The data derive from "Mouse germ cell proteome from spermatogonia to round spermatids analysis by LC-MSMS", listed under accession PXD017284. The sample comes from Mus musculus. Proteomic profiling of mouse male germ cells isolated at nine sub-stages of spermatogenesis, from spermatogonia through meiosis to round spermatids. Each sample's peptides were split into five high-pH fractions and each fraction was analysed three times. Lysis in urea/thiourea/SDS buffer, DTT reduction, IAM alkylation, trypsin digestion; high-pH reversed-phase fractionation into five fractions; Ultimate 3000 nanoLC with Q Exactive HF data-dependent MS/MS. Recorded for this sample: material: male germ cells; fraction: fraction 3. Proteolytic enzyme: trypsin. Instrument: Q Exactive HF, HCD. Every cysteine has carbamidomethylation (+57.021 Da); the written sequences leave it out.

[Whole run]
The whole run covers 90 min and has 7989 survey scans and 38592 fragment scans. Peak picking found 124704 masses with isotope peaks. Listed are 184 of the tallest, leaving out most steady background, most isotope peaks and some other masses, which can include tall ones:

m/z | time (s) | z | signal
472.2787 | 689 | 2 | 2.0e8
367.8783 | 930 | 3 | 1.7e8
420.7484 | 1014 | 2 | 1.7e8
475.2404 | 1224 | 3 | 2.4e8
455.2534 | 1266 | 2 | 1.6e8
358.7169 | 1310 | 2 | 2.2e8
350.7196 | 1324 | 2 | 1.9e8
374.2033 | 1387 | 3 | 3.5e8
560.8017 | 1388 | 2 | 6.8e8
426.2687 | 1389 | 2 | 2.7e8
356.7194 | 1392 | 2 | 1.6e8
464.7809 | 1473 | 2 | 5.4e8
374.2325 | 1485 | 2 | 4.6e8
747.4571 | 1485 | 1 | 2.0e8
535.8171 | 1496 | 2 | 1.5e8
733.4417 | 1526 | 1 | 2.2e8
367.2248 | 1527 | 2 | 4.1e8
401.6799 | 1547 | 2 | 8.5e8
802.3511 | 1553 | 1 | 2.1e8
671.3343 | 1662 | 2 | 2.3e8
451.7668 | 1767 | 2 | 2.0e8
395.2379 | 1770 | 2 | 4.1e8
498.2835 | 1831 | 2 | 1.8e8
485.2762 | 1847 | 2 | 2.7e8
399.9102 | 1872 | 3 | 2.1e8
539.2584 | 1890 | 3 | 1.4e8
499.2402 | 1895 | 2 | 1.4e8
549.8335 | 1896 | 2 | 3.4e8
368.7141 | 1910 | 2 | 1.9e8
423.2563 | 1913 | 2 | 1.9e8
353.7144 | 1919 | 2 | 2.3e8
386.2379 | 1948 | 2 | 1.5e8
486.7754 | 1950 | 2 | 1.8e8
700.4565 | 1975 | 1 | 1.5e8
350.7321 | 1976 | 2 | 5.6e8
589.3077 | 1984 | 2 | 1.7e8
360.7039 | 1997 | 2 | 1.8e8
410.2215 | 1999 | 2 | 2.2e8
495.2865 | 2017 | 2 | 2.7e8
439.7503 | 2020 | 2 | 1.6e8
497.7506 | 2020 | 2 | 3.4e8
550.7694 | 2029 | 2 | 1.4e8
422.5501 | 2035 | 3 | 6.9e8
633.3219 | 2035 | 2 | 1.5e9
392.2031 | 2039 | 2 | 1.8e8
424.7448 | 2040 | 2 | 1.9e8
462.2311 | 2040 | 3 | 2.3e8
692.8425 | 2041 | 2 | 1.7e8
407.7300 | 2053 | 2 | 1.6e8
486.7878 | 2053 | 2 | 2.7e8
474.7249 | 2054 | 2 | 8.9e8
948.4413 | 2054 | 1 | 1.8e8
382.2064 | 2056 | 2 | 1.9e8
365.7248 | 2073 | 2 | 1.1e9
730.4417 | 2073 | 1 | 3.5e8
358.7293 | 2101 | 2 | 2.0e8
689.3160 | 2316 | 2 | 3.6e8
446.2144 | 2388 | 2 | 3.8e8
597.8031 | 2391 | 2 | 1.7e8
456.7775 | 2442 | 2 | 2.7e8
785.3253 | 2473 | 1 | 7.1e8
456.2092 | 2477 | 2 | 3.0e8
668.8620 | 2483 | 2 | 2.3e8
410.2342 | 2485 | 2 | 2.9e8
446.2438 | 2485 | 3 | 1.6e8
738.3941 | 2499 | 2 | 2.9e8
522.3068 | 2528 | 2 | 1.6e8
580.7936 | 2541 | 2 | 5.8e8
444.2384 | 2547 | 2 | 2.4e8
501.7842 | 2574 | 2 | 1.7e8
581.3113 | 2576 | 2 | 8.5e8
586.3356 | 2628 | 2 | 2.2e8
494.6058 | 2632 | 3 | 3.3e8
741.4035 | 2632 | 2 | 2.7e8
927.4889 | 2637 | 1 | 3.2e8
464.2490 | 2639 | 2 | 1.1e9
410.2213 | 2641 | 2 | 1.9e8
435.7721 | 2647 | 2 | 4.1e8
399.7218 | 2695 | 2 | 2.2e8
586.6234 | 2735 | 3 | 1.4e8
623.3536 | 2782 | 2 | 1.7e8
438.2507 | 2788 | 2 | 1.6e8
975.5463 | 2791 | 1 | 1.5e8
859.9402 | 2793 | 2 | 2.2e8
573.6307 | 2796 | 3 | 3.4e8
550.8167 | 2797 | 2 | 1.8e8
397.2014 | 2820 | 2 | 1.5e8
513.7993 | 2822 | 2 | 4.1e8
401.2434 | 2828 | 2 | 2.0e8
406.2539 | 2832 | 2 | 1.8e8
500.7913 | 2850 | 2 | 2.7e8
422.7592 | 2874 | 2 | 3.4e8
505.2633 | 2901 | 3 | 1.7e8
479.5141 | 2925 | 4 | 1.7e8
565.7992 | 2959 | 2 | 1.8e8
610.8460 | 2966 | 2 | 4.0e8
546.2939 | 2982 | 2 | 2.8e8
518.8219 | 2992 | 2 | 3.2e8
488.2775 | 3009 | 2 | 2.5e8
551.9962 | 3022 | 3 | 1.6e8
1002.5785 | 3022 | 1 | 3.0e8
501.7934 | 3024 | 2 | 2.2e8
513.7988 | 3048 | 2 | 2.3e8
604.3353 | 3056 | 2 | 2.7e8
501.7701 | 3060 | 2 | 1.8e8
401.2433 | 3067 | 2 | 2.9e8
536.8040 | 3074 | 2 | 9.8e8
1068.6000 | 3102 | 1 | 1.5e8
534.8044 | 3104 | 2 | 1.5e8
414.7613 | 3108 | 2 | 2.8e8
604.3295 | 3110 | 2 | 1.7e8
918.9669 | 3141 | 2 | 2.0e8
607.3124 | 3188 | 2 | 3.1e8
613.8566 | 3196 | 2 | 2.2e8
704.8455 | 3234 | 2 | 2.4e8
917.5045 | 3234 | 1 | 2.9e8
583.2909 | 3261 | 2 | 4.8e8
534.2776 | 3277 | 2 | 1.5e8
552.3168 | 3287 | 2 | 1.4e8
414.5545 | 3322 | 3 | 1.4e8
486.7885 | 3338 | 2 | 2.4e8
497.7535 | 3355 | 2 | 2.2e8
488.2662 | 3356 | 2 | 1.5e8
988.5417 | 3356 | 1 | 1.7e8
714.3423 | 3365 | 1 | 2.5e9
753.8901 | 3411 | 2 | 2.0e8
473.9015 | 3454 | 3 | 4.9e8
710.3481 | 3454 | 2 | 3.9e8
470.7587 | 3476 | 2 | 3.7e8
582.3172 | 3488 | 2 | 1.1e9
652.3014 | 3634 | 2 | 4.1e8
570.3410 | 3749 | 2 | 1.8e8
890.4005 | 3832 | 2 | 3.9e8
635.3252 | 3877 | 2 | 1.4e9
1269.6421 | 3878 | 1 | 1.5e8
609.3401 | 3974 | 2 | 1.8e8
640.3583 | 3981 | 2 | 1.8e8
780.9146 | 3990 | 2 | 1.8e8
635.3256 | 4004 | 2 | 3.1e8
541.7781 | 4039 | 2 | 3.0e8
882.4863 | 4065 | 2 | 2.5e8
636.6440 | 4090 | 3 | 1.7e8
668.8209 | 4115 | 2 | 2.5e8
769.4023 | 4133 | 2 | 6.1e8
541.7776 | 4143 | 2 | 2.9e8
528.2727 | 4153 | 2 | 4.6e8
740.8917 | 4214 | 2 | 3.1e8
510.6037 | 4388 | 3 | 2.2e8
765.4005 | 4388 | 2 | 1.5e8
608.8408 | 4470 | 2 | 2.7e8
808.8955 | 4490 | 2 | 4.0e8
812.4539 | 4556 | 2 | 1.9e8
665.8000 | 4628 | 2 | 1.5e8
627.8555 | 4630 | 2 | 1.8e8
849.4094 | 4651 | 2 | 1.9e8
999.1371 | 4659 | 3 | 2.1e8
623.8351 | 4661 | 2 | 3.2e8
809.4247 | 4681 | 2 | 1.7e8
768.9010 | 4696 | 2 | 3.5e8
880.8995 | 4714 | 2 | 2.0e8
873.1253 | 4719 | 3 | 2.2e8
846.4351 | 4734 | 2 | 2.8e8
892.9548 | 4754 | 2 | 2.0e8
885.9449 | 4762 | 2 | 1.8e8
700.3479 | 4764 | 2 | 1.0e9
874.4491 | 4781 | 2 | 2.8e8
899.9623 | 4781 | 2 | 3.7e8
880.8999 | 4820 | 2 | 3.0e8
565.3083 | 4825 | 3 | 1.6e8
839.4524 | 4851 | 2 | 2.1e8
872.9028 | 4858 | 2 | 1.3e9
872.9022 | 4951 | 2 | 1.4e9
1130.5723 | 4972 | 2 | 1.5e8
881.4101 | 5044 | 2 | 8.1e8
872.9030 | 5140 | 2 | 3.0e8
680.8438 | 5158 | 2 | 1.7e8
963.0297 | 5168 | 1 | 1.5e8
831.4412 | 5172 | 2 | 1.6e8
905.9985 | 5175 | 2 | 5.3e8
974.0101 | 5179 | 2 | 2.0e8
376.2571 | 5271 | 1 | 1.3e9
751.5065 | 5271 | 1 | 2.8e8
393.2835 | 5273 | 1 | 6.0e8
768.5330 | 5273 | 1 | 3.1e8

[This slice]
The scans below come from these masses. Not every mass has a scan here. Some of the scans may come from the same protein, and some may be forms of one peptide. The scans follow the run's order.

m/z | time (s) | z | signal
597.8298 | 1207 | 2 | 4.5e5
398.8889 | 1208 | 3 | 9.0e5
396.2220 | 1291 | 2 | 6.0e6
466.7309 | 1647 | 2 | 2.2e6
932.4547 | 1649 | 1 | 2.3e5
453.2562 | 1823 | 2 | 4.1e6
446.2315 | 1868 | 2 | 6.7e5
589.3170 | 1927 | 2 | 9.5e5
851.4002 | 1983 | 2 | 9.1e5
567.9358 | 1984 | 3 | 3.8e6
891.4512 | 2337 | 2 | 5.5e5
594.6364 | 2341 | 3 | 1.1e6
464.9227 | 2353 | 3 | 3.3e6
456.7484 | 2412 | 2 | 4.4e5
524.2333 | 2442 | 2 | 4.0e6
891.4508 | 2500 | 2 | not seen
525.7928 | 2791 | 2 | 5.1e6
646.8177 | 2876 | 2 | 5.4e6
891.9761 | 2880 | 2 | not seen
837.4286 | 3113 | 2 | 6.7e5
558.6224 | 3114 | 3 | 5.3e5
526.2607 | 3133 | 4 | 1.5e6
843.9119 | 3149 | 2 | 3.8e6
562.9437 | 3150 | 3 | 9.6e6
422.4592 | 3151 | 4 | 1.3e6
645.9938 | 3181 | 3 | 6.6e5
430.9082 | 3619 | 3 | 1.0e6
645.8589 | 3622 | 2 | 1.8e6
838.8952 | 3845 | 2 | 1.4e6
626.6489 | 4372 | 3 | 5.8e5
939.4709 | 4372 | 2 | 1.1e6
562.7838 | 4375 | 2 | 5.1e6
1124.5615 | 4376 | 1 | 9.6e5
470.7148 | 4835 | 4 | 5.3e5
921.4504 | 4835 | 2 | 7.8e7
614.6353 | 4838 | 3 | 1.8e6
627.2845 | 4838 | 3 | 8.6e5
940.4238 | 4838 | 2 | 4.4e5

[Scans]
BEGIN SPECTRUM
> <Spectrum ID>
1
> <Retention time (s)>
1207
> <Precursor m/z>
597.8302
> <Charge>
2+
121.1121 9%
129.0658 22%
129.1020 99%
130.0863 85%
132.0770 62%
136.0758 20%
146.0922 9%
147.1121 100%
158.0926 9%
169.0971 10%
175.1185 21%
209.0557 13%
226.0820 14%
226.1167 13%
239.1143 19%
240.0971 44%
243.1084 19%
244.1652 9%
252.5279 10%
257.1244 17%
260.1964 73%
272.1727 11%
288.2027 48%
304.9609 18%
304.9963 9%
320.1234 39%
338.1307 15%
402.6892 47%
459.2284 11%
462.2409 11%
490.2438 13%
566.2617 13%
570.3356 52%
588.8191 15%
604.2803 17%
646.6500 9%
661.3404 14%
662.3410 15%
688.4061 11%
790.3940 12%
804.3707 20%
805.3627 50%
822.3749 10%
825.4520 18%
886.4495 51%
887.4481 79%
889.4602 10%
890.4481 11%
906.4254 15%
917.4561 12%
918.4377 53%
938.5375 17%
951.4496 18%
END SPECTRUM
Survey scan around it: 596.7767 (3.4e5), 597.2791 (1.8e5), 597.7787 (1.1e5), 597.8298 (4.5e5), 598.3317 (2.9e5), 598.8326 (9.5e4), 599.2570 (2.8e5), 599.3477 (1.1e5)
Rank 1: QQLHNSNIIK
Confidence: firm
From: TATA element modulatory factor (Tmf1, B9EKI3)
Fragment annotation: 147.11 = y1, 260.20 = y2, 688.41 = y6, 825.45 = y7, 938.54 = y8, 257.12 = b2, 822.37 = b7, 129.10 = y1-H2O, 130.09 = y1-NH3, 239.11 = b2-H2O, 240.10 = b2-NH3, 490.24 = b4-NH3, 604.28 = b5-NH3, 804.37 = b7-H2O, 805.36 = b7-NH3, 402.69 = b7-H2O++, 917.46 = b8-H2O, 918.44 = b8-NH3, 459.23 = b8-H2O++, 588.82 = precursor-H2O++

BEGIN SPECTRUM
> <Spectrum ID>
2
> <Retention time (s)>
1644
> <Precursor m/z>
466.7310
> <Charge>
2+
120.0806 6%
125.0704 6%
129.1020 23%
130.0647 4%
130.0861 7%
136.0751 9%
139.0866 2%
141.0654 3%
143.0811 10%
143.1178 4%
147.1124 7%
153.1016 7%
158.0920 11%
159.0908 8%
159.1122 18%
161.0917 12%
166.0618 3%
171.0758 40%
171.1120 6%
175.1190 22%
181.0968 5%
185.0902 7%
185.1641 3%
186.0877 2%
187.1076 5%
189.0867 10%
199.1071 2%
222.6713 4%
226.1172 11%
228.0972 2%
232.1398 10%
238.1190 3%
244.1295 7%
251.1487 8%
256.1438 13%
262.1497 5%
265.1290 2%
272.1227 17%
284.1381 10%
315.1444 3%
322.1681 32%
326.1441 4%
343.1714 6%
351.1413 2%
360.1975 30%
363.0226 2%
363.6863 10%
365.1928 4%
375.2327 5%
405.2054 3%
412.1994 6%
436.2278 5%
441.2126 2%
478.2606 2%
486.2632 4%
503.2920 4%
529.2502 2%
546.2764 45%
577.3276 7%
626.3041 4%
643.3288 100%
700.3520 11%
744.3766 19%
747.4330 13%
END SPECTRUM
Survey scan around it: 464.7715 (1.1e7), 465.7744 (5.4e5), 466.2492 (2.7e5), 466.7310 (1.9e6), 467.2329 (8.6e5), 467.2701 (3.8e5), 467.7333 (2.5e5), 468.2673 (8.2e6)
Rank 1: STTPWQGR
Confidence: firm
From: Probable RNA-binding protein 19 (Rbm19, Q8R3C6)
Fragment annotation: 175.12 = y1, 232.14 = y2, 360.20 = y3, 546.28 = y4, 643.33 = y5, 322.17 = y5++, 744.38 = y6, 189.09 = b2, 158.09 = y1-NH3, 343.17 = y3-NH3, 529.25 = y4-NH3, 265.13 = y4-NH3++, 626.30 = y5-NH3, 363.69 = y6-H2O++, 171.08 = b2-H2O, 272.12 = b3-H2O, 161.09 = a2, 171.11 = int TP-CO, 181.10 = int TP-H2O, 186.09 = int QG, 199.11 = int TP, 256.14 = int PW-CO, 284.14 = int PW, 315.14 = int WQ, 412.20 = int PWQ, 159.09 = immonium W

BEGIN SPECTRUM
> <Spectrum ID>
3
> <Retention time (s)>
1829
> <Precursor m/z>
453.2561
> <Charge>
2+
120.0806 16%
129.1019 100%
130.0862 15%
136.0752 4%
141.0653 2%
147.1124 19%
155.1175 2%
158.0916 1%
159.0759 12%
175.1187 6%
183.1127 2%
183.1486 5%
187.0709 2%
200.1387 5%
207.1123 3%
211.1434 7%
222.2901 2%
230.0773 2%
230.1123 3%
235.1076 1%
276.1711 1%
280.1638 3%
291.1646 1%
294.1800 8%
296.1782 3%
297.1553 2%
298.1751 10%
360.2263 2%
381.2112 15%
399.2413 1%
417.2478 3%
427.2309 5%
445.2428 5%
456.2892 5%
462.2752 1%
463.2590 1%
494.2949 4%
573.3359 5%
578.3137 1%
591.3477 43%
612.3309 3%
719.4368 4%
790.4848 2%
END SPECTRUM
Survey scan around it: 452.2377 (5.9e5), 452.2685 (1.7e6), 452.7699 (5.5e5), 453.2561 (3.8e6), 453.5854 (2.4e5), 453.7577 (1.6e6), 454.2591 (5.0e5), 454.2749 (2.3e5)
Rank 1: N[Deamidated]AKPLSFK
Confidence: firm
From: Peptidyl-prolyl cis-trans isomerase FKBP3 (Fkbp3, Q62446)
Fragment annotation: 147.11 = y1, 294.18 = y2, 381.21 = y3, 494.29 = y4, 591.35 = y5, 296.18 = y5++, 719.44 = y6, 360.23 = y6++, 790.48 = y7, 187.07 = b2, 612.33 = b6, 129.10 = y1-H2O, 130.09 = y1-NH3, 276.17 = y2-H2O, 573.34 = y5-H2O, 297.16 = b3-H2O, 159.08 = a2, 183.15 = int PL-CO, 200.14 = int AK, 207.11 = int SF-CO, 211.14 = int PL, 235.11 = int SF, 280.16 = int PLS-H2O, 298.18 = int PLS, 445.24 = int PLSF, 120.08 = immonium F

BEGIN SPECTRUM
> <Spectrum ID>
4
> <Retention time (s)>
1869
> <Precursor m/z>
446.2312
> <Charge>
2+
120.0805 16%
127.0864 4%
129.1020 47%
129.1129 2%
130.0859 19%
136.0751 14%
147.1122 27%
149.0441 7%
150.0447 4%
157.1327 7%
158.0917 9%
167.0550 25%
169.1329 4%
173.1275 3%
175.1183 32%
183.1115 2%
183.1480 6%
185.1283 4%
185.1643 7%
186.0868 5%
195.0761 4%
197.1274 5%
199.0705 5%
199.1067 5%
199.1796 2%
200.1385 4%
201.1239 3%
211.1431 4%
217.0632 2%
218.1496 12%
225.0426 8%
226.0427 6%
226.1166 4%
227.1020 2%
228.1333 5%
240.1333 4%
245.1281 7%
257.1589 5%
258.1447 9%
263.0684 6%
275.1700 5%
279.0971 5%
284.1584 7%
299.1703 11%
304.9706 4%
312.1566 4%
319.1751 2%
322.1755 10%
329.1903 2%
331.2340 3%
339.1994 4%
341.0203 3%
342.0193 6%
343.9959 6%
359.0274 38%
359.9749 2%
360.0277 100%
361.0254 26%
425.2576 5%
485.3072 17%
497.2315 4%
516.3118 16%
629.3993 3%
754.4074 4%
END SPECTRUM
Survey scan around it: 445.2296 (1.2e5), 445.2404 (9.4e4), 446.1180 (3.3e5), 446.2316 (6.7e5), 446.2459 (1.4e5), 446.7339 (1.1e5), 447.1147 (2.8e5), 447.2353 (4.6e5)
Rank 1: M[Oxidation]DIANLAK
Confidence: good
From: Rac GTPase-activating protein 1 (Racgap1, Q9WVM1)
Fragment annotation: 147.11 = y1, 218.15 = y2, 331.23 = y3, 516.31 = y5, 629.40 = y6, 263.07 = b2, 129.10 = y1-H2O, 130.09 = y1-NH3, 200.14 = y2-H2O, 201.12 = y2-NH3, 199.07 = b2-CH4SO, 312.16 = b3-CH4SO, 497.23 = b5-CH4SO

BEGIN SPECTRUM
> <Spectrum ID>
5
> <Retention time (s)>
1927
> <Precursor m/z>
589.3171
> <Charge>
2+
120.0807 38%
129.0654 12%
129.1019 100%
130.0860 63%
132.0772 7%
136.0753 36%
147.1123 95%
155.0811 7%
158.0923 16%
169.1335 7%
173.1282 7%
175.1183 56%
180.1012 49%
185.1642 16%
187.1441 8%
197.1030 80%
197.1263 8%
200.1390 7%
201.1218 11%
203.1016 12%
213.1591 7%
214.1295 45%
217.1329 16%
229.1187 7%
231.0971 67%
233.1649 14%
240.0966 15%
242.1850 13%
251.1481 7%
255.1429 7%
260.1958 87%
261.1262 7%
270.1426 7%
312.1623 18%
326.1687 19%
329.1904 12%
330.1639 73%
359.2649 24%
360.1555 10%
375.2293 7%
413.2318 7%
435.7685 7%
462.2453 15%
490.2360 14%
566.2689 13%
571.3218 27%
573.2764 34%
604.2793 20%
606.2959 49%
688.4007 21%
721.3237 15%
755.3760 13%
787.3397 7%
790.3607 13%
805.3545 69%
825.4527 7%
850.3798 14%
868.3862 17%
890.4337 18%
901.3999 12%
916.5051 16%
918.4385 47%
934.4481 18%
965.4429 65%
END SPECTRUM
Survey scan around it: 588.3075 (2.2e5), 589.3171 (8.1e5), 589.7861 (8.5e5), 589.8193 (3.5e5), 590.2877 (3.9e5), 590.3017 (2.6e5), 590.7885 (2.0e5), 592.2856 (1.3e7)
Against scan 1, the neutral mass is about 17.03 Da lighter. Shared peaks include scan 1's y1, y2, y6 and y7. Moved by the same mass: that scan's b2 to 240.10, b7 to 805.35.
Rank 1: [Gln->pyro-Glu]-QQLHNSNIIK
Confidence: firm
From: TATA element modulatory factor (Tmf1, B9EKI3)
Fragment annotation: 147.11 = y1, 260.20 = y2, 688.40 = y6, 825.45 = y7, 413.23 = y7++, 240.10 = b2, 490.24 = b4, 604.28 = b5, 805.35 = b7, 918.44 = b8, 129.10 = y1-H2O, 130.09 = y1-NH3, 242.19 = y2-H2O, 787.34 = b7-H2O, 462.25 = a4
Apparently also in the isolation window: GRPFDYNGPR (2+, m/z 589.79): 175.12 = y1, 214.13 = b2, 329.19 = y3, 573.28 = b5, 606.30 = y5, 721.32 = y6, 850.38 = b7, 868.39 = y7, 965.44 = y8

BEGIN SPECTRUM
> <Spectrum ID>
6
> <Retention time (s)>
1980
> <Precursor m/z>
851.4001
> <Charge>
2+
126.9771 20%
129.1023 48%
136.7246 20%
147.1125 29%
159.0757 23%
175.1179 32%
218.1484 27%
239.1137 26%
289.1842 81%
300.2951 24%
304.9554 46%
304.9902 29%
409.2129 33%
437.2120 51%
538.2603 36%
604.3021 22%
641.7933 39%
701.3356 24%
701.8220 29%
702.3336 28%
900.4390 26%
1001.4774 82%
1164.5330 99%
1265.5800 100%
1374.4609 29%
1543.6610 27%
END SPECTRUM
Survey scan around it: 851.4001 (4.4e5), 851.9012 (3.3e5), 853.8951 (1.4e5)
Rank 1: N[Deamidated]AIHTYTQAGSHMAAK
Confidence: good
From: Catalase (Cat, P24270)
Fragment annotation: 147.11 = y1, 218.15 = y2, 289.18 = y3, 900.44 = y9, 1164.53 = y11, 1265.58 = y12, 701.82 = y13++, 437.21 = b4, 538.26 = b5, 701.34 = b6, 1001.48 = b9, 641.79 = b12++, 129.10 = y1-H2O, 159.08 = a2, 239.11 = int HT

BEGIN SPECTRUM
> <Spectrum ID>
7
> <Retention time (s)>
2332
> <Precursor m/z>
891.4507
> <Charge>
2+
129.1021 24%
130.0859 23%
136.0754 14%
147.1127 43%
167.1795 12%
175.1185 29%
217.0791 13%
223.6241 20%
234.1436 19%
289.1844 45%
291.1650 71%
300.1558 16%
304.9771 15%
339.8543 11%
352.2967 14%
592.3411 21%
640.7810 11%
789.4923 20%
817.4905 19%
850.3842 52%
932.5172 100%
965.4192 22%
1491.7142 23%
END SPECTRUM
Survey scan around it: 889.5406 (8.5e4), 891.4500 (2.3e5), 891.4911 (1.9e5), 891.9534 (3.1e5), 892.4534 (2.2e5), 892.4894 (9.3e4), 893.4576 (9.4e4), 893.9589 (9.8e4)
Rank 1: RVYATILN[Deamidated]AGTNTDGSK
Confidence: good
From: Fatty acid synthase (Fasn, P19096)
Fragment annotation: 147.11 = y1, 234.14 = y2, 291.17 = y3, 850.38 = y9, 965.42 = y10, 817.49 = b7, 932.52 = b8, 129.10 = y1-H2O, 130.09 = y1-NH3, 789.49 = a7, 217.08 = int TD, 300.16 = int LN[Deamidated]A, 136.08 = immonium Y

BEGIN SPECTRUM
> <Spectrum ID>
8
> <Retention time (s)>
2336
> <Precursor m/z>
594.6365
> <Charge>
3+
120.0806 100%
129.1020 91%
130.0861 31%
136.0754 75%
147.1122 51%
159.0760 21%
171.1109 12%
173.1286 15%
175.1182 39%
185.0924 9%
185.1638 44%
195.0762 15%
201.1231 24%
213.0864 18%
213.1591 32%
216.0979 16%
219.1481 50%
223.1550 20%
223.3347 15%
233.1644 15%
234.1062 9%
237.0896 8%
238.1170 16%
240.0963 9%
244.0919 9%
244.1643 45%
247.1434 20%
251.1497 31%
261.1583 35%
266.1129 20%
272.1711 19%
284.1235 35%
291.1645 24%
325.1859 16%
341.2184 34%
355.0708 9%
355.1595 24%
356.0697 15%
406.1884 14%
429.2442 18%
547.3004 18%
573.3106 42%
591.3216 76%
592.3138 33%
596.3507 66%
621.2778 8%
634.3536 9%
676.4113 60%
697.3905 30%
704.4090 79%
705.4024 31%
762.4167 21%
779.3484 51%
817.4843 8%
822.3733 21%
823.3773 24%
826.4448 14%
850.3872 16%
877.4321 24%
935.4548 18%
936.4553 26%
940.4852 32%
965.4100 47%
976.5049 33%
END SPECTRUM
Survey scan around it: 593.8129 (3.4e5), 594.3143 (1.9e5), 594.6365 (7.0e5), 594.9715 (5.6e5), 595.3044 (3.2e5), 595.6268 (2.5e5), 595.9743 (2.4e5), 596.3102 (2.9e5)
Same neutral mass as scan 7, in a different charge state and at about the same time. The peaks in common include scan 7's b7, y1, y3, y9 and y10.
Rank 1: RVYATILN[Deamidated]AGTNTDGSK
Confidence: good
From: Fatty acid synthase (Fasn, P19096)
Fragment annotation: 147.11 = y1, 291.16 = y3, 406.19 = y4, 621.28 = y6, 779.35 = y8, 850.39 = y9, 965.41 = y10, 591.32 = b5, 704.41 = b6, 817.48 = b7, 129.10 = y1-H2O, 130.09 = y1-NH3, 120.08 = b2-NH3++, 573.31 = b5-H2O, 676.41 = a6, 244.09 = int N[Deamidated]AG, 136.08 = immonium Y

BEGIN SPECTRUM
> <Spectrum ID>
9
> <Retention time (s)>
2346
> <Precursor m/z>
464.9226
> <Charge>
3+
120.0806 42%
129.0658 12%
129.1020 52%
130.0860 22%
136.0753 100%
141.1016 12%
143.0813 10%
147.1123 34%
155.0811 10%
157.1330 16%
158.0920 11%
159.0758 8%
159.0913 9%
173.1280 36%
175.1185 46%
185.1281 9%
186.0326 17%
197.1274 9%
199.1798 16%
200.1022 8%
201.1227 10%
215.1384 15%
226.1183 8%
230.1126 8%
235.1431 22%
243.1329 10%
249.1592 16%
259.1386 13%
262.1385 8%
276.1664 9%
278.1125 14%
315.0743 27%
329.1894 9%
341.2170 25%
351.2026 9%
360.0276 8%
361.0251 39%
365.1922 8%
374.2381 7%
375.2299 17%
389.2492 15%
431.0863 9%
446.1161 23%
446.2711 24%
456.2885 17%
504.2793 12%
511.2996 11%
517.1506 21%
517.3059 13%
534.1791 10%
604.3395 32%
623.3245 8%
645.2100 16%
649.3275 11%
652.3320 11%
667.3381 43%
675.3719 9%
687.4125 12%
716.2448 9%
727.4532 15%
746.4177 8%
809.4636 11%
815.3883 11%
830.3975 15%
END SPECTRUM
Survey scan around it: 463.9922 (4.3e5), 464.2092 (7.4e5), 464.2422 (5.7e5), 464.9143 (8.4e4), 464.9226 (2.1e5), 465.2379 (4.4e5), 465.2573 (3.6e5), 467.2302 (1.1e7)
Rank 1: AALEAQNALHNIK
Confidence: fair
From: CUGBP Elav-like family member 2 (Celf2, Q9Z0H4), if the peptide is right
Fragment annotation: 147.11 = y1, 374.24 = y3, 511.30 = y4, 809.46 = y7, 143.08 = b2, 129.10 = y1-H2O, 130.09 = y1-NH3

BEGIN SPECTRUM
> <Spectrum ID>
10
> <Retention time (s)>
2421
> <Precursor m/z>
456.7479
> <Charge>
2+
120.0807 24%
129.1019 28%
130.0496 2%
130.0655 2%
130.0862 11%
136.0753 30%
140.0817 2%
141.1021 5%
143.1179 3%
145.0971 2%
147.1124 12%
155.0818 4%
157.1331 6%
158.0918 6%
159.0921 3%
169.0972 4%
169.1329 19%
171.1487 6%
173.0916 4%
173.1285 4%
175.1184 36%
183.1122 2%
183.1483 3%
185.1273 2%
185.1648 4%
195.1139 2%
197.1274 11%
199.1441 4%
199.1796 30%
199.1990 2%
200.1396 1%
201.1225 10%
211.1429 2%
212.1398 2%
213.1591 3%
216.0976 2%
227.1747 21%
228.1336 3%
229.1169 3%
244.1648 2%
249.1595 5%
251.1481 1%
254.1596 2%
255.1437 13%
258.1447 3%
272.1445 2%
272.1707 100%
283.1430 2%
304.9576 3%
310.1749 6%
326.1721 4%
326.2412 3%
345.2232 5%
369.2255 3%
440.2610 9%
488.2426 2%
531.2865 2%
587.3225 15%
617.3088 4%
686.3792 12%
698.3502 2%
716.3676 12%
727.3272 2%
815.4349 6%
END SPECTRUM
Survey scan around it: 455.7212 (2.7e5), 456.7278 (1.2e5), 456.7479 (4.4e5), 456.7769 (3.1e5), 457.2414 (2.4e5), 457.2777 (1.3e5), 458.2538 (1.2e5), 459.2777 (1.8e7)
Rank 1: PVEFPAPR
Confidence: firm
From: Fatty acid synthase (Fasn, P19096)
Fragment annotation: 175.12 = y1, 272.17 = y2, 440.26 = y4, 587.32 = y5, 716.37 = y6, 815.43 = y7, 197.13 = b2, 326.17 = b3, 158.09 = y1-NH3, 254.16 = y2-H2O, 255.14 = y2-NH3, 698.35 = y6-H2O, 169.13 = a2, 141.10 = int PA-CO, 169.10 = int PA, 201.12 = int VE-CO, 229.12 = int VE, 120.08 = immonium F

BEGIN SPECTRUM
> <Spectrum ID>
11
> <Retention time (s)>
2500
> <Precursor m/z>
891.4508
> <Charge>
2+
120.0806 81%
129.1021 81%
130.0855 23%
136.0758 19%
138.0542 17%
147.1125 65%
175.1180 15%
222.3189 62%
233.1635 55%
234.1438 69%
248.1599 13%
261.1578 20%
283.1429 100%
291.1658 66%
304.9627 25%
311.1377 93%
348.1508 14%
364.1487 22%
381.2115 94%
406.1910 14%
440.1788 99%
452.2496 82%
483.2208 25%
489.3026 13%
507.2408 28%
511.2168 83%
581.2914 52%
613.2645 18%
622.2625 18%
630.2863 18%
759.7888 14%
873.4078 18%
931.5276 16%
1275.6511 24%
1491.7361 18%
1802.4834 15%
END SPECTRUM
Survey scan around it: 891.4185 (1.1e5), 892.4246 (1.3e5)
The same precursor as scan 7, but 3 min later. A modification may sit on another residue here, which would move the fragments between the two sites. Recurring here: that scan's y1, y2 and y3.
Rank 1: RVYATILNAGTN[Deamidated]TDGSK
Confidence: firm
From: Fatty acid synthase (Fasn, P19096)
Fragment annotation: 147.11 = y1, 234.14 = y2, 291.17 = y3, 406.19 = y4, 507.24 = y5, 622.26 = y6, 483.22 = y10++, 931.53 = b8, 1275.65 = b12, 1491.74 = b14, 129.10 = y1-H2O, 130.09 = y1-NH3, 136.08 = immonium Y

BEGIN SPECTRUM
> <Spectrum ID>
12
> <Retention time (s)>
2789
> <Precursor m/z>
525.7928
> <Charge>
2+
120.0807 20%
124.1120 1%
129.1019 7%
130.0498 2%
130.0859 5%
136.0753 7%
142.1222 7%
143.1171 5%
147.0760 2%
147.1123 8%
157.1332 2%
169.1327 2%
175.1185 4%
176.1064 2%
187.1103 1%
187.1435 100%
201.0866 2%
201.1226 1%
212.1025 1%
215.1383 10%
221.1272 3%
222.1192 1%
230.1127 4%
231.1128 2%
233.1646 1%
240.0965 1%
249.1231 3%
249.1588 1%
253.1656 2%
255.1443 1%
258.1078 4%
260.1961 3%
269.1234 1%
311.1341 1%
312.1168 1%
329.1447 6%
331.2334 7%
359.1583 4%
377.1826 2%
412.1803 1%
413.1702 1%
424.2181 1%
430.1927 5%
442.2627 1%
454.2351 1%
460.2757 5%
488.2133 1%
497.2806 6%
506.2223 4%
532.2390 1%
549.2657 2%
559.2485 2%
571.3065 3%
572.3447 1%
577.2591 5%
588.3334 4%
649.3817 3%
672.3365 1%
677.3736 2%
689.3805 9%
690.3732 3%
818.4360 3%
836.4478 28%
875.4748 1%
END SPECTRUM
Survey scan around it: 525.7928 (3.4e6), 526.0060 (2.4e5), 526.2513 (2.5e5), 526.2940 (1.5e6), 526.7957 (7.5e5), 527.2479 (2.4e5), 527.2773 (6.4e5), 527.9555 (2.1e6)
Rank 1: TIFTQEALK
Confidence: firm
From: TATA element modulatory factor (Tmf1, B9EKI3)
Fragment annotation: 147.11 = y1, 260.20 = y2, 331.23 = y3, 460.28 = y4, 588.33 = y5, 689.38 = y6, 836.45 = y7, 215.14 = b2, 129.10 = y1-H2O, 130.09 = y1-NH3, 442.26 = y4-H2O, 571.31 = y5-NH3, 818.44 = y7-H2O, 187.14 = a2, 201.09 = int EA, 212.10 = int TQ-H2O, 221.13 = int FT-CO, 230.11 = int TQ, 231.11 = int FT-H2O, 240.10 = int QE-H2O, 249.12 = int FT, 258.11 = int QE, 311.13 = int QEA-H2O, 329.14 = int QEA, 377.18 = int FTQ, 430.19 = int TQEA, 506.22 = int FTQE, 120.08 = immonium F

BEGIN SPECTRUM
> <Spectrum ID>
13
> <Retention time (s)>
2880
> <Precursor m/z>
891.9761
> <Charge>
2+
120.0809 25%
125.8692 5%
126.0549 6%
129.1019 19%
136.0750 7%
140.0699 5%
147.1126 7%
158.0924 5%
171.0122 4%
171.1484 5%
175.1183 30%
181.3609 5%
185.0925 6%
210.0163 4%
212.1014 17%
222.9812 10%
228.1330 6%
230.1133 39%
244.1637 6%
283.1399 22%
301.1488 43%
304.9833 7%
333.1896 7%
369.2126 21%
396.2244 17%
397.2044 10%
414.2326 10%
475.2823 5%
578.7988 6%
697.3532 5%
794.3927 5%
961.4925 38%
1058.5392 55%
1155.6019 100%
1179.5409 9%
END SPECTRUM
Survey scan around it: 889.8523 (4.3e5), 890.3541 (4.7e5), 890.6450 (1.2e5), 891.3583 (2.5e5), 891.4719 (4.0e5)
Rank 1: QTAIVNPPPPEYINTK selected as M+1
Confidence: firm
From: Bromodomain testis-specific protein (Brdt, Q91Y44)
Fragment annotation: 147.11 = y1, 475.28 = y4, 961.49 = y8, 1058.54 = y9, 1155.60 = y10, 230.11 = b2, 301.15 = b3, 414.23 = b4, 129.10 = y1-H2O, 212.10 = b2-H2O, 283.14 = b3-H2O, 396.22 = b4-H2O, 397.20 = b4-NH3, 228.13 = int IN, 697.35 = int PPPEYI, 136.08 = immonium Y

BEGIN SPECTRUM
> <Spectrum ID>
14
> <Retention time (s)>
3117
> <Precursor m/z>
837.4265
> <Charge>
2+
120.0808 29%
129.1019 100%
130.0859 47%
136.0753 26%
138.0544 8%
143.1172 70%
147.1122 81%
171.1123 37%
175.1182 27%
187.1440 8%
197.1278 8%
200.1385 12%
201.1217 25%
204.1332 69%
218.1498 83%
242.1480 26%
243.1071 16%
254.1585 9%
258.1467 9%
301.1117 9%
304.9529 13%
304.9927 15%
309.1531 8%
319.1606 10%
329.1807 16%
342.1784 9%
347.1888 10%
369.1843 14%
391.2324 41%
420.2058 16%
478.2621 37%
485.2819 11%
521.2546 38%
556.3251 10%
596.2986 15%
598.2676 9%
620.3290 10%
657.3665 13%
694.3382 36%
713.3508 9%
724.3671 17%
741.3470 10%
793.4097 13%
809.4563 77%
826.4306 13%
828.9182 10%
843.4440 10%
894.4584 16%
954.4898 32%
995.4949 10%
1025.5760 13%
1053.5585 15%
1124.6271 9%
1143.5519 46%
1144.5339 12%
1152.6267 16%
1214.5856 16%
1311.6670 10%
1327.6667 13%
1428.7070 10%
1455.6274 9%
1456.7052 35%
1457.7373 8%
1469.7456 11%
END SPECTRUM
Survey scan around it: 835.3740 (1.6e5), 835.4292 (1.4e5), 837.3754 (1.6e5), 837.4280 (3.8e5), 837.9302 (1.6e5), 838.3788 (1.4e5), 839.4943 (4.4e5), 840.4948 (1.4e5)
Rank 1: RTQVATWANDALEAK
Confidence: firm
From: Probable RNA-binding protein 19 (Rbm19, Q8R3C6)
Fragment annotation: 147.11 = y1, 218.15 = y2, 347.19 = y3, 485.28 = b4, 556.33 = b5, 657.37 = b6, 843.44 = b7, 1143.55 = b10, 1214.59 = b11, 1327.67 = b12, 1456.71 = b13, 129.10 = y1-H2O, 130.09 = y1-NH3, 200.14 = y2-H2O, 201.12 = y2-NH3, 329.18 = y3-H2O, 369.18 = b3-NH3, 828.92 = precursor-NH3++, 301.11 = int AND

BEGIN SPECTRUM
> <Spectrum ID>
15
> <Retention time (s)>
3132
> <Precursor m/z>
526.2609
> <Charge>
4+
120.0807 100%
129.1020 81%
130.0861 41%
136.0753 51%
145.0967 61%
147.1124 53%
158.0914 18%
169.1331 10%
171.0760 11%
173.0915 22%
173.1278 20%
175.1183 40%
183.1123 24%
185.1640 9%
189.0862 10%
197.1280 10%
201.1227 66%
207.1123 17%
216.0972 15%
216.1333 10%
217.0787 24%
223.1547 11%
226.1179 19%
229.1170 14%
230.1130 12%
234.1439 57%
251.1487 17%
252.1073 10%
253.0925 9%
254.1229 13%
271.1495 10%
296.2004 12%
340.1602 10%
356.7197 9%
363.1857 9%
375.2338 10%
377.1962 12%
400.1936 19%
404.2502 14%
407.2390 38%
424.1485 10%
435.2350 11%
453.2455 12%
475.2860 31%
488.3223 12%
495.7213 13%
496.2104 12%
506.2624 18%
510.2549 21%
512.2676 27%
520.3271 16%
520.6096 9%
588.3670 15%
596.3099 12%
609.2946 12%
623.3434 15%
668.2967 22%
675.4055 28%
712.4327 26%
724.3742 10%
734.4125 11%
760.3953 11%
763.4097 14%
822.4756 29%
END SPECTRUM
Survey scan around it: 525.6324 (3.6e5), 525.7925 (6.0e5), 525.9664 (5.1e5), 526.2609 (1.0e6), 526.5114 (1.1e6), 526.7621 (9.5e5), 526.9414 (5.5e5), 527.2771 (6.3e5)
Rank 1: TAN[Deamidated]KDHLVNAYNHLFESK
Confidence: fair
Other possibilities: TANKDHLVN[Deamidated]AYNHLFESK (speculative)
The doubt is over which residue is modified.
From: Peptidyl-prolyl cis-trans isomerase FKBP3 (Fkbp3, Q62446), if the peptide is right
Fragment annotation (top candidate): 147.11 = y1, 234.14 = y2, 363.19 = y3, 510.25 = y4, 623.34 = y5, 760.40 = y6, 173.09 = b2, 668.30 = b6, 129.10 = y1-H2O, 130.09 = y1-NH3, 216.13 = y2-H2O, 145.10 = a2, 496.21 = int N[Deamidated]KDH, 120.08 = immonium F, 136.08 = immonium Y

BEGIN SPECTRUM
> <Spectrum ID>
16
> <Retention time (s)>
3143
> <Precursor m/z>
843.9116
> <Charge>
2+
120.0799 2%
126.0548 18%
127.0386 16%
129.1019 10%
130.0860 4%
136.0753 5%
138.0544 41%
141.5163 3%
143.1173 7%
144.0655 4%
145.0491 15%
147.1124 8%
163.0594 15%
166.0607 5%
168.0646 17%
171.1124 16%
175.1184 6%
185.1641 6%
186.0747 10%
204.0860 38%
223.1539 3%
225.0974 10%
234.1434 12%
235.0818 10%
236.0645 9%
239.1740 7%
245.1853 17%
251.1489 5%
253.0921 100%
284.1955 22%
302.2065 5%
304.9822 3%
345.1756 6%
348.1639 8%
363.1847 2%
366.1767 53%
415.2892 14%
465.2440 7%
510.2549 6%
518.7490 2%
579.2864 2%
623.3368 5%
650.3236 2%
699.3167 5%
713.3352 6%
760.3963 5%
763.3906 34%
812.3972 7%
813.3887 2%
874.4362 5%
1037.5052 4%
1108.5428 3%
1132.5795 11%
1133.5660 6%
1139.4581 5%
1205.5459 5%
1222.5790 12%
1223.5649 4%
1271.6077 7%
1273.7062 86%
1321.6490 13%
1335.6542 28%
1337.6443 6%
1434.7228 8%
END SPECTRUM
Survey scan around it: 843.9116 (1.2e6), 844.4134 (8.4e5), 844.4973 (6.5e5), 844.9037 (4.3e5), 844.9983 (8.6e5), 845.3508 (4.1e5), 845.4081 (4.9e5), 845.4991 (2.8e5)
Rank 1: DHLVNAYNHLFESK
Confidence: firm
From: Peptidyl-prolyl cis-trans isomerase FKBP3 (Fkbp3, Q62446)
Fragment annotation: 147.11 = y1, 234.14 = y2, 363.18 = y3, 510.25 = y4, 623.34 = y5, 760.40 = y6, 874.44 = y7, 1037.51 = y8, 1108.54 = y9, 1222.58 = y10, 1321.65 = y11, 1434.72 = y12, 253.09 = b2, 366.18 = b3, 465.24 = b4, 579.29 = b5, 650.32 = b6, 813.39 = b7, 129.10 = y1-H2O, 130.09 = y1-NH3, 345.18 = y3-H2O, 1205.55 = y10-NH3, 235.08 = b2-H2O, 348.16 = b3-H2O, 225.10 = a2, 120.08 = immonium F, 136.08 = immonium Y

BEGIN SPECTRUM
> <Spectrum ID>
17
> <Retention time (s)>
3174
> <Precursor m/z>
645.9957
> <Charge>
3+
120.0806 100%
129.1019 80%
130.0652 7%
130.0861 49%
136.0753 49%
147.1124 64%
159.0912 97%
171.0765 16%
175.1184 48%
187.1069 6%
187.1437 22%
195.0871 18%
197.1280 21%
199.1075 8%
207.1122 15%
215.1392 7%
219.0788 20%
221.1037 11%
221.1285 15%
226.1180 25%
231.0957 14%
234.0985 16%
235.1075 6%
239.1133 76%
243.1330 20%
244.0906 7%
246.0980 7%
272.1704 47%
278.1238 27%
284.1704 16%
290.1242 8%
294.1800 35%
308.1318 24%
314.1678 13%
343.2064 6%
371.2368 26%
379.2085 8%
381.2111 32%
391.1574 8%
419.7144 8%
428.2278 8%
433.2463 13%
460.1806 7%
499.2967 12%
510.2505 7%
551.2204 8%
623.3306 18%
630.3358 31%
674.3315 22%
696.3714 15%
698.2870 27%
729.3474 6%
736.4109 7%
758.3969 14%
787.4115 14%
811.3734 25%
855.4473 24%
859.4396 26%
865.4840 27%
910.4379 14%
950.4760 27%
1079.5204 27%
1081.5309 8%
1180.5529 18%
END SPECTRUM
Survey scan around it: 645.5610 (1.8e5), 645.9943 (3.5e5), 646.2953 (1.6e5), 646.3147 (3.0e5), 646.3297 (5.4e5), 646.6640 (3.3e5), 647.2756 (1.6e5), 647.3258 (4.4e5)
Rank 1: IQHMLLTEDPQMQPVR
Confidence: good
From: Suppressor of fused homolog (Sufu, Q9Z0P7)
Fragment annotation: 175.12 = y1, 371.24 = y3, 499.30 = y4, 630.34 = y5, 758.40 = y6, 855.45 = y7, 428.23 = y7++, 379.21 = b3, 510.25 = b4, 623.33 = b5, 736.41 = b6, 1081.53 = b9, 419.71 = y7-NH3++

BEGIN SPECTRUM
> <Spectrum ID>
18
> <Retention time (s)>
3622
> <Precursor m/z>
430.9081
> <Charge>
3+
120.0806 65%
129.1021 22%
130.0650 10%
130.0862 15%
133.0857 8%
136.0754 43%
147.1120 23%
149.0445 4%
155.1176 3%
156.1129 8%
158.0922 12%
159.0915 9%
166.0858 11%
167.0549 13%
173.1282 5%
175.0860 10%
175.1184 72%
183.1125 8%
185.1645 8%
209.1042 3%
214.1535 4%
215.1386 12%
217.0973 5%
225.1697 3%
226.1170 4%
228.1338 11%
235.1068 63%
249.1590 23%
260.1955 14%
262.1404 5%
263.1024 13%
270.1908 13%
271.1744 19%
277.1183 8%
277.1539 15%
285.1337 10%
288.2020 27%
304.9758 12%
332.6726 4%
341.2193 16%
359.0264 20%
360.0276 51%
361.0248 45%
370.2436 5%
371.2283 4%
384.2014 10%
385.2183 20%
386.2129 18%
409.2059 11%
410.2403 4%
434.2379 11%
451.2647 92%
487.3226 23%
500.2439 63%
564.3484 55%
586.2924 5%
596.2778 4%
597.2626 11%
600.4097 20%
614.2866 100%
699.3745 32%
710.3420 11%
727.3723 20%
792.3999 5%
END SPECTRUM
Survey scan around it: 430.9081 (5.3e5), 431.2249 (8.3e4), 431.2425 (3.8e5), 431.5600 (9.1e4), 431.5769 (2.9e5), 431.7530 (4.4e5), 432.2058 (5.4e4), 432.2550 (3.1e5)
Rank 1: RLDDNLLYLR
Confidence: firm
From: Large ribosomal subunit protein bL19m (Mrpl19, Q9D338)
Fragment annotation: 175.12 = y1, 288.20 = y2, 451.26 = y3, 564.35 = y4, 270.19 = b2, 385.22 = b3, 500.24 = b4, 614.29 = b5, 727.37 = b6, 158.09 = y1-NH3, 271.17 = y2-NH3, 434.24 = y3-NH3, 596.28 = b5-H2O, 597.26 = b5-NH3, 710.34 = b6-NH3, 586.29 = a5, 699.37 = a6, 228.13 = int NL, 249.16 = int LY-CO, 277.15 = int LY, 341.22 = int NLL, 136.08 = immonium Y

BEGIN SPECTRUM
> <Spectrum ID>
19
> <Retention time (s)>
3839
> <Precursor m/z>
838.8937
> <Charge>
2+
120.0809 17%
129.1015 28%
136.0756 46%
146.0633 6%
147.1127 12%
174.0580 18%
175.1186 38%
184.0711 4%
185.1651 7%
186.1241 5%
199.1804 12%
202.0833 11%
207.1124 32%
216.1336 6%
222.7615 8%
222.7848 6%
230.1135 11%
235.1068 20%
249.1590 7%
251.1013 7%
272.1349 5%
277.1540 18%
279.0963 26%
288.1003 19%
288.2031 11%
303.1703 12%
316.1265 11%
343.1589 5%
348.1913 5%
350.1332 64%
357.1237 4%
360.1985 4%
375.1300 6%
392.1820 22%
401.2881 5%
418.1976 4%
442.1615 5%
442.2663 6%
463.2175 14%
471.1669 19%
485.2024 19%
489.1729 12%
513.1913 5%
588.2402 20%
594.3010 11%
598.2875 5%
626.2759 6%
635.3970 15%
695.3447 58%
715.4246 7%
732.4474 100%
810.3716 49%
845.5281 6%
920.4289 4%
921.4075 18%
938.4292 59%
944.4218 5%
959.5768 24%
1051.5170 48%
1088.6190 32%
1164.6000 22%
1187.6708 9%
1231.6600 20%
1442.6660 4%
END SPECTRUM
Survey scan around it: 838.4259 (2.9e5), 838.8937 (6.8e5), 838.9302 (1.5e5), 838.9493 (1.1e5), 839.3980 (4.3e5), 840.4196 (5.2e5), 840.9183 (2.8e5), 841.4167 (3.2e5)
Rank 1: AYDYLIQN[Deamidated]TSFANR
Confidence: firm
From: Tripeptidyl-peptidase 2 (Tpp2, Q64514)
Fragment annotation: 175.12 = y1, 360.20 = y3, 594.30 = y5, 695.34 = y6, 810.37 = y7, 938.43 = y8, 1051.52 = y9, 1164.60 = y10, 235.11 = b2, 350.13 = b3, 513.19 = b4, 626.28 = b5, 272.13 = y2-NH3, 920.43 = y8-H2O, 921.41 = y8-NH3, 207.11 = a2, 485.20 = a4, 598.29 = a5, 249.16 = int YL-CO, 251.10 = int YD-CO, 277.15 = int YL, 279.10 = int YD, 392.18 = int DYL, 442.16 = int YDY, 120.08 = immonium F, 136.08 = immonium Y

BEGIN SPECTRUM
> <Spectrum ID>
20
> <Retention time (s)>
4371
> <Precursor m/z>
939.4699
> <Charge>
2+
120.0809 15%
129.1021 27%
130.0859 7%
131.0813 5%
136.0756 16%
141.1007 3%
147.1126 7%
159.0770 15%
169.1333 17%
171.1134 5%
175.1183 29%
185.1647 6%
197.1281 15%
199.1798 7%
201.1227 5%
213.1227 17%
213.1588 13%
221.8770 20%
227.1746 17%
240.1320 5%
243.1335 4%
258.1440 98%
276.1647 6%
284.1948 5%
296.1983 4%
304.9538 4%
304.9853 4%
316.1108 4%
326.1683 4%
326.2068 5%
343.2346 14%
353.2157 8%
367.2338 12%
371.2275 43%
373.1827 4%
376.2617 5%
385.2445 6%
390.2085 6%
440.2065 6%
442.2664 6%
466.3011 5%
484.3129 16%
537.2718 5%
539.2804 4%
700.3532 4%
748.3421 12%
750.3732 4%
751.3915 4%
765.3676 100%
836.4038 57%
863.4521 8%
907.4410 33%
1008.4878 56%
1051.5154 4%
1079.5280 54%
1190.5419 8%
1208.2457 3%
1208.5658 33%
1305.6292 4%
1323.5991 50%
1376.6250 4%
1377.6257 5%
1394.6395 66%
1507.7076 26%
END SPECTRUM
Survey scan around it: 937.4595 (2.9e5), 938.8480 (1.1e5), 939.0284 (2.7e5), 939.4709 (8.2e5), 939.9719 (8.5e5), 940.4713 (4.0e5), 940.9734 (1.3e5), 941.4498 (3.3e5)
Rank 1: SAVLLADEATAAPMFTNR
Confidence: firm
From: A-kinase anchor protein 13 (Akap13, E9Q394)
Fragment annotation: 175.12 = y1, 390.21 = y3, 537.27 = y4, 765.37 = y6, 836.40 = y7, 907.44 = y8, 1008.49 = y9, 1079.53 = y10, 1208.57 = y11, 1323.60 = y12, 1394.64 = y13, 1507.71 = y14, 159.08 = b2, 258.14 = b3, 371.23 = b4, 484.31 = b5, 373.18 = y3-NH3, 748.34 = y6-NH3, 1376.63 = y13-H2O, 240.13 = b3-H2O, 353.22 = b4-H2O, 466.30 = b5-H2O, 131.08 = a2, 343.23 = a4, 171.11 = int AV, 185.16 = int VL-CO, 199.18 = int LL-CO, 213.16 = int VL, 227.17 = int LL, 284.19 = int AVL, 316.11 = int ADE, 120.08 = immonium F, 1377.63 = y13-H2O M+1

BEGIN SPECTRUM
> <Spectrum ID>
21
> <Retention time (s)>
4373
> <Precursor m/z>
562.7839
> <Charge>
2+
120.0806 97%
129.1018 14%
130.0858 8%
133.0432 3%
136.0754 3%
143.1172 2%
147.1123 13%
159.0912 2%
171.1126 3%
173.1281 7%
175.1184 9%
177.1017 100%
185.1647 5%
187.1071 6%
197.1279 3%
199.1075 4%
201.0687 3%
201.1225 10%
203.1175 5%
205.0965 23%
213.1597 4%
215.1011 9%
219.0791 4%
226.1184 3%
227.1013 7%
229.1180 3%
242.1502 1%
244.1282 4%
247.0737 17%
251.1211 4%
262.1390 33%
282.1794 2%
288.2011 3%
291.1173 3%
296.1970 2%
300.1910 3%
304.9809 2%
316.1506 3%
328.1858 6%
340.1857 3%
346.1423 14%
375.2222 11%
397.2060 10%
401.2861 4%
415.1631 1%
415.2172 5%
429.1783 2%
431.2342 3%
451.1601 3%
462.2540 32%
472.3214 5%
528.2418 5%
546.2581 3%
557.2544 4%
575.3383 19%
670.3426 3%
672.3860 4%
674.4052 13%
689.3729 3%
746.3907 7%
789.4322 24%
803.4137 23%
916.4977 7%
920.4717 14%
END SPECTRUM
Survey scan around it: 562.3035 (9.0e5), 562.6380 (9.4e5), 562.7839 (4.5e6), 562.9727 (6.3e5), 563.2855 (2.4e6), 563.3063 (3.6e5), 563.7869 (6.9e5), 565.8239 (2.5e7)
Rank 1: GFMDVISIDK
Confidence: firm
From: Small ribosomal subunit protein eS4 (Rps4x, P62702)
Fragment annotation: 147.11 = y1, 262.14 = y2, 375.22 = y3, 462.25 = y4, 575.34 = y5, 674.41 = y6, 789.43 = y7, 920.47 = y8, 205.10 = b2, 451.16 = b4, 129.10 = y1-H2O, 130.09 = y1-NH3, 244.13 = y2-H2O, 177.10 = a2, 173.13 = int IS-CO, 185.16 = int VI-CO, 187.11 = int DV-CO, 201.12 = int IS, 213.16 = int VI, 215.10 = int DV, 219.08 = int MD-CO, 229.12 = int ID, 247.07 = int MD, 282.18 = int VIS-H2O, 300.19 = int VIS, 316.15 = int SID, 328.19 = int DVI, 346.14 = int MDV, 415.22 = int DVIS, 120.08 = immonium F

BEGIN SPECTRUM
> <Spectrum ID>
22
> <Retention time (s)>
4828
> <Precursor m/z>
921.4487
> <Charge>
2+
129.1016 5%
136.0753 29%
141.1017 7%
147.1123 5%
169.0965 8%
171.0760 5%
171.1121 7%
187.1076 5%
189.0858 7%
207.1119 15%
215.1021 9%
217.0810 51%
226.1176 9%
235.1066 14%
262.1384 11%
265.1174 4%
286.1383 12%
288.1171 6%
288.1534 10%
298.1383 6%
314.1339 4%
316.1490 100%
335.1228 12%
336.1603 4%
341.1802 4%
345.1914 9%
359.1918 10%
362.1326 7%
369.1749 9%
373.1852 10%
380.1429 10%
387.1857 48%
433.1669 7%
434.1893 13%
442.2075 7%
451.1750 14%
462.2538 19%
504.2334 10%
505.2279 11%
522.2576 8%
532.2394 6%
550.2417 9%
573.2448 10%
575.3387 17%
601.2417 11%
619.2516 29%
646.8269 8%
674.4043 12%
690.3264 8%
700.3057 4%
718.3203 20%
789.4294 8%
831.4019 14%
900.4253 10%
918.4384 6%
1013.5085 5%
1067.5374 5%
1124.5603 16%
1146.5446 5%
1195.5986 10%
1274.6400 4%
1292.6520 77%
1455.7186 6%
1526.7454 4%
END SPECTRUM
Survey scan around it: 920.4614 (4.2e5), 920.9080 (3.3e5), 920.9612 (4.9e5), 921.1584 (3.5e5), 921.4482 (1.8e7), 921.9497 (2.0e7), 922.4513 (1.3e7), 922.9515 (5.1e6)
Compared with scan 21, this peptide measures about 717.33 Da heavier. Recurring here: that scan's y1, y2, y4, y5, y6 and y7.
Rank 1: TDVAYPAGFMDVISIDK
Confidence: firm
From: a variant or close relative of Small ribosomal subunit protein eS4 (Rps4x, P62702)
Fragment annotation: 147.11 = y1, 262.14 = y2, 462.25 = y4, 575.34 = y5, 674.40 = y6, 789.43 = y7, 1067.54 = y9, 1124.56 = y10, 1195.60 = y11, 1292.65 = y12, 646.83 = y12++, 1455.72 = y13, 1526.75 = y14, 217.08 = b2, 316.15 = b3, 387.19 = b4, 129.10 = y1-H2O, 1274.64 = y12-H2O, 298.14 = b3-H2O, 369.17 = b4-H2O, 532.24 = b5-H2O, 189.09 = a2, 288.15 = a3, 359.19 = a4, 141.10 = int PA-CO, 169.10 = int PA, 171.11 = int VA, 187.11 = int DV-CO, 207.11 = int AY-CO, 215.10 = int DV, 226.12 = int PAG, 235.11 = int AY, 286.14 = int DVA, 373.19 = int PAGF, 619.25 = int PAGFMD, 136.08 = immonium Y

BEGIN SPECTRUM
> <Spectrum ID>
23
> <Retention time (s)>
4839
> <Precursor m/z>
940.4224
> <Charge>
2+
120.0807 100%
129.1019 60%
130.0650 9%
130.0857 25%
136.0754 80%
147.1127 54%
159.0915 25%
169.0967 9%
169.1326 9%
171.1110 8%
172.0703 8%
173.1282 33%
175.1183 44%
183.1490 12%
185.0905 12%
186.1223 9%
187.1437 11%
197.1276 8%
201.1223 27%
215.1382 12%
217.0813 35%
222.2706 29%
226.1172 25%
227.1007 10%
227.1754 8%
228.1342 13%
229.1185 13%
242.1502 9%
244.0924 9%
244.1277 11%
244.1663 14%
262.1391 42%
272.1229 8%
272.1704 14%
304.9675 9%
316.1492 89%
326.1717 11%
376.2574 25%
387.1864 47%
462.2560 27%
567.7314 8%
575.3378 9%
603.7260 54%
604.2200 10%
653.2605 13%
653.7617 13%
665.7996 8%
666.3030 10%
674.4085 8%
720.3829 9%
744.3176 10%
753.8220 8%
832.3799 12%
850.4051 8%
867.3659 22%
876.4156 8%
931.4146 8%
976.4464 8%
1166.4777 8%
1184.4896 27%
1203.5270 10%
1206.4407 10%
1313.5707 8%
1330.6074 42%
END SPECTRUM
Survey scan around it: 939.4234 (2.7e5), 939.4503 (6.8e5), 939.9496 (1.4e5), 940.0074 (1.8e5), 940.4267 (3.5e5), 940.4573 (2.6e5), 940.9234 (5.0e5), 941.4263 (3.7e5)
Relative to scan 22, the neutral mass is about 37.95 Da heavier. Shared peaks include scan 22's b2, b3, b4, y1, y2, y4, y5 and y6. Shifted by that mass, divided by the ion's charge: scan 22's y12 to 1330.61, y12++ to 665.80.
Rank 1: TDVAYPAGFMDVISIDK, carrying a calcium ion in place of two protons (+37.947 Da) at an undetermined site
Confidence: good
From: a variant or close relative of Small ribosomal subunit protein eS4 (Rps4x, P62702)
Fragment annotation: 147.11 = y1, 262.14 = y2, 462.26 = y4, 575.34 = y5, 674.41 = y6, 1330.61 = y12, 665.80 = y12++, 832.38 = y15++, 217.08 = b2, 316.15 = b3, 387.19 = b4, 1206.44 = b11, 129.10 = y1-H2O, 130.09 = y1-NH3, 244.13 = y2-H2O, 1313.57 = y12-NH3, 931.41 = precursor-H2O++, 169.10 = int PA, 171.11 = int VA, 173.13 = int IS-CO, 201.12 = int IS, 226.12 = int PAG, 229.12 = int ID, 120.08 = immonium F, 136.08 = immonium Y, 666.30 = y12++ M+1

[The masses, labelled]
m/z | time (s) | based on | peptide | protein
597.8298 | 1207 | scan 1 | QQLHNSNIIK | Tmf1
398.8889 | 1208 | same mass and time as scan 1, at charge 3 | QQLHNSNIIK | Tmf1
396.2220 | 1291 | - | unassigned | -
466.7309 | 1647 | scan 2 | STTPWQGR | Rbm19
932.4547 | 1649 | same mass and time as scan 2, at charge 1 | STTPWQGR | Rbm19
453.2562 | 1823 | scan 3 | N[Deamidated]AKPLSFK | Fkbp3
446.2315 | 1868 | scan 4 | M[Oxidation]DIANLAK | Racgap1
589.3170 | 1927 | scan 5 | [Gln->pyro-Glu]-QQLHNSNIIK | Tmf1
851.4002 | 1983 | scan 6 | N[Deamidated]AIHTYTQAGSHMAAK | Cat
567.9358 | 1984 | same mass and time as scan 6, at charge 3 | N[Deamidated]AIHTYTQAGSHMAAK | Cat
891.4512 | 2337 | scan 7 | RVYATILN[Deamidated]AGTNTDGSK | Fasn
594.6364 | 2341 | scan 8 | RVYATILN[Deamidated]AGTNTDGSK | Fasn
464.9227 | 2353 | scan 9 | AALEAQNALHNIK (uncertain) | Celf2, if the peptide is right
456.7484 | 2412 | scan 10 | PVEFPAPR | Fasn
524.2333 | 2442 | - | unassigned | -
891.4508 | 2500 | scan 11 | RVYATILNAGTN[Deamidated]TDGSK | Fasn
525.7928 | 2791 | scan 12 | TIFTQEALK | Tmf1
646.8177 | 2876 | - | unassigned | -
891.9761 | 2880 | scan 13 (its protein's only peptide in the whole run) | QTAIVNPPPPEYINTK selected as M+1 | Brdt (rests on one peptide)
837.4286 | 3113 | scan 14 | RTQVATWANDALEAK | Rbm19
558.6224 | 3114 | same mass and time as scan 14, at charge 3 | RTQVATWANDALEAK | Rbm19
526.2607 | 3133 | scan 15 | TAN[Deamidated]KDHLVNAYNHLFESK (uncertain) | Fkbp3, if the peptide is right
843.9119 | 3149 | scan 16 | DHLVNAYNHLFESK | Fkbp3
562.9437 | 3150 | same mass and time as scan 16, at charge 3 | DHLVNAYNHLFESK | Fkbp3
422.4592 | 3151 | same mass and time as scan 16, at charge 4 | DHLVNAYNHLFESK | Fkbp3
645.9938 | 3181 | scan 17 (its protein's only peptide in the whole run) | IQHMLLTEDPQMQPVR | Sufu (rests on one peptide)
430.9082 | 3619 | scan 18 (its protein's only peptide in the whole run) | RLDDNLLYLR | Mrpl19 (rests on one peptide)
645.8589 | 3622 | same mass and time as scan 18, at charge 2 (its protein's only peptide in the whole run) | RLDDNLLYLR | Mrpl19 (rests on one peptide)
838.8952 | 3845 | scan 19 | AYDYLIQN[Deamidated]TSFANR | Tpp2
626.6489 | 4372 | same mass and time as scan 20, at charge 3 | SAVLLADEATAAPMFTNR | Akap13
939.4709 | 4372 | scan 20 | SAVLLADEATAAPMFTNR | Akap13
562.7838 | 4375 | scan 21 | GFMDVISIDK | Rps4x
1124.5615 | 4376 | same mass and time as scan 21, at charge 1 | GFMDVISIDK | Rps4x
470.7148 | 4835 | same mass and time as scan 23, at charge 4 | TDVAYPAGFMDVISIDK with a calcium ion in place of two protons (+37.947 Da); the site is not settled | a variant or close relative of Rps4x
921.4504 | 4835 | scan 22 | TDVAYPAGFMDVISIDK | a variant or close relative of Rps4x
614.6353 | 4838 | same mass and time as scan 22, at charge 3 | TDVAYPAGFMDVISIDK | a variant or close relative of Rps4x
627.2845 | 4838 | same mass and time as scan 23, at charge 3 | TDVAYPAGFMDVISIDK with a calcium ion in place of two protons (+37.947 Da); the site is not settled | a variant or close relative of Rps4x
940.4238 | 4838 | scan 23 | TDVAYPAGFMDVISIDK and a calcium ion in place of two protons (+37.947 Da), position not fixed by the fragments | a variant or close relative of Rps4x

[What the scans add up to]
- Scans 1, 5 and 12: 2 peptides of TATA element modulatory factor (Tmf1, B9EKI3). These scans cover residues 566-575 and 907-915 of its 1091 residues.
- Scans 2 and 14: 2 peptides of Probable RNA-binding protein 19 (Rbm19, Q8R3C6). These scans cover residues 142-156 and 378-385 of its 952 residues.
- Scans 3 and 16: 2 peptides of Peptidyl-prolyl cis-trans isomerase FKBP3 (Fkbp3, Q62446). These scans cover residues 57-70 and 158-165 of its 224 residues. Scan 15 may belong here too.
- Scans 7, 8, 10 and 11: 2 peptides of Fatty acid synthase (Fasn, P19096). These scans cover residues 241-257 and 818-825 of its 2504 residues.
- Scans 21, 22 and 23: 2 peptides of Small ribosomal subunit protein eS4 (Rps4x, P62702) or of its close relatives.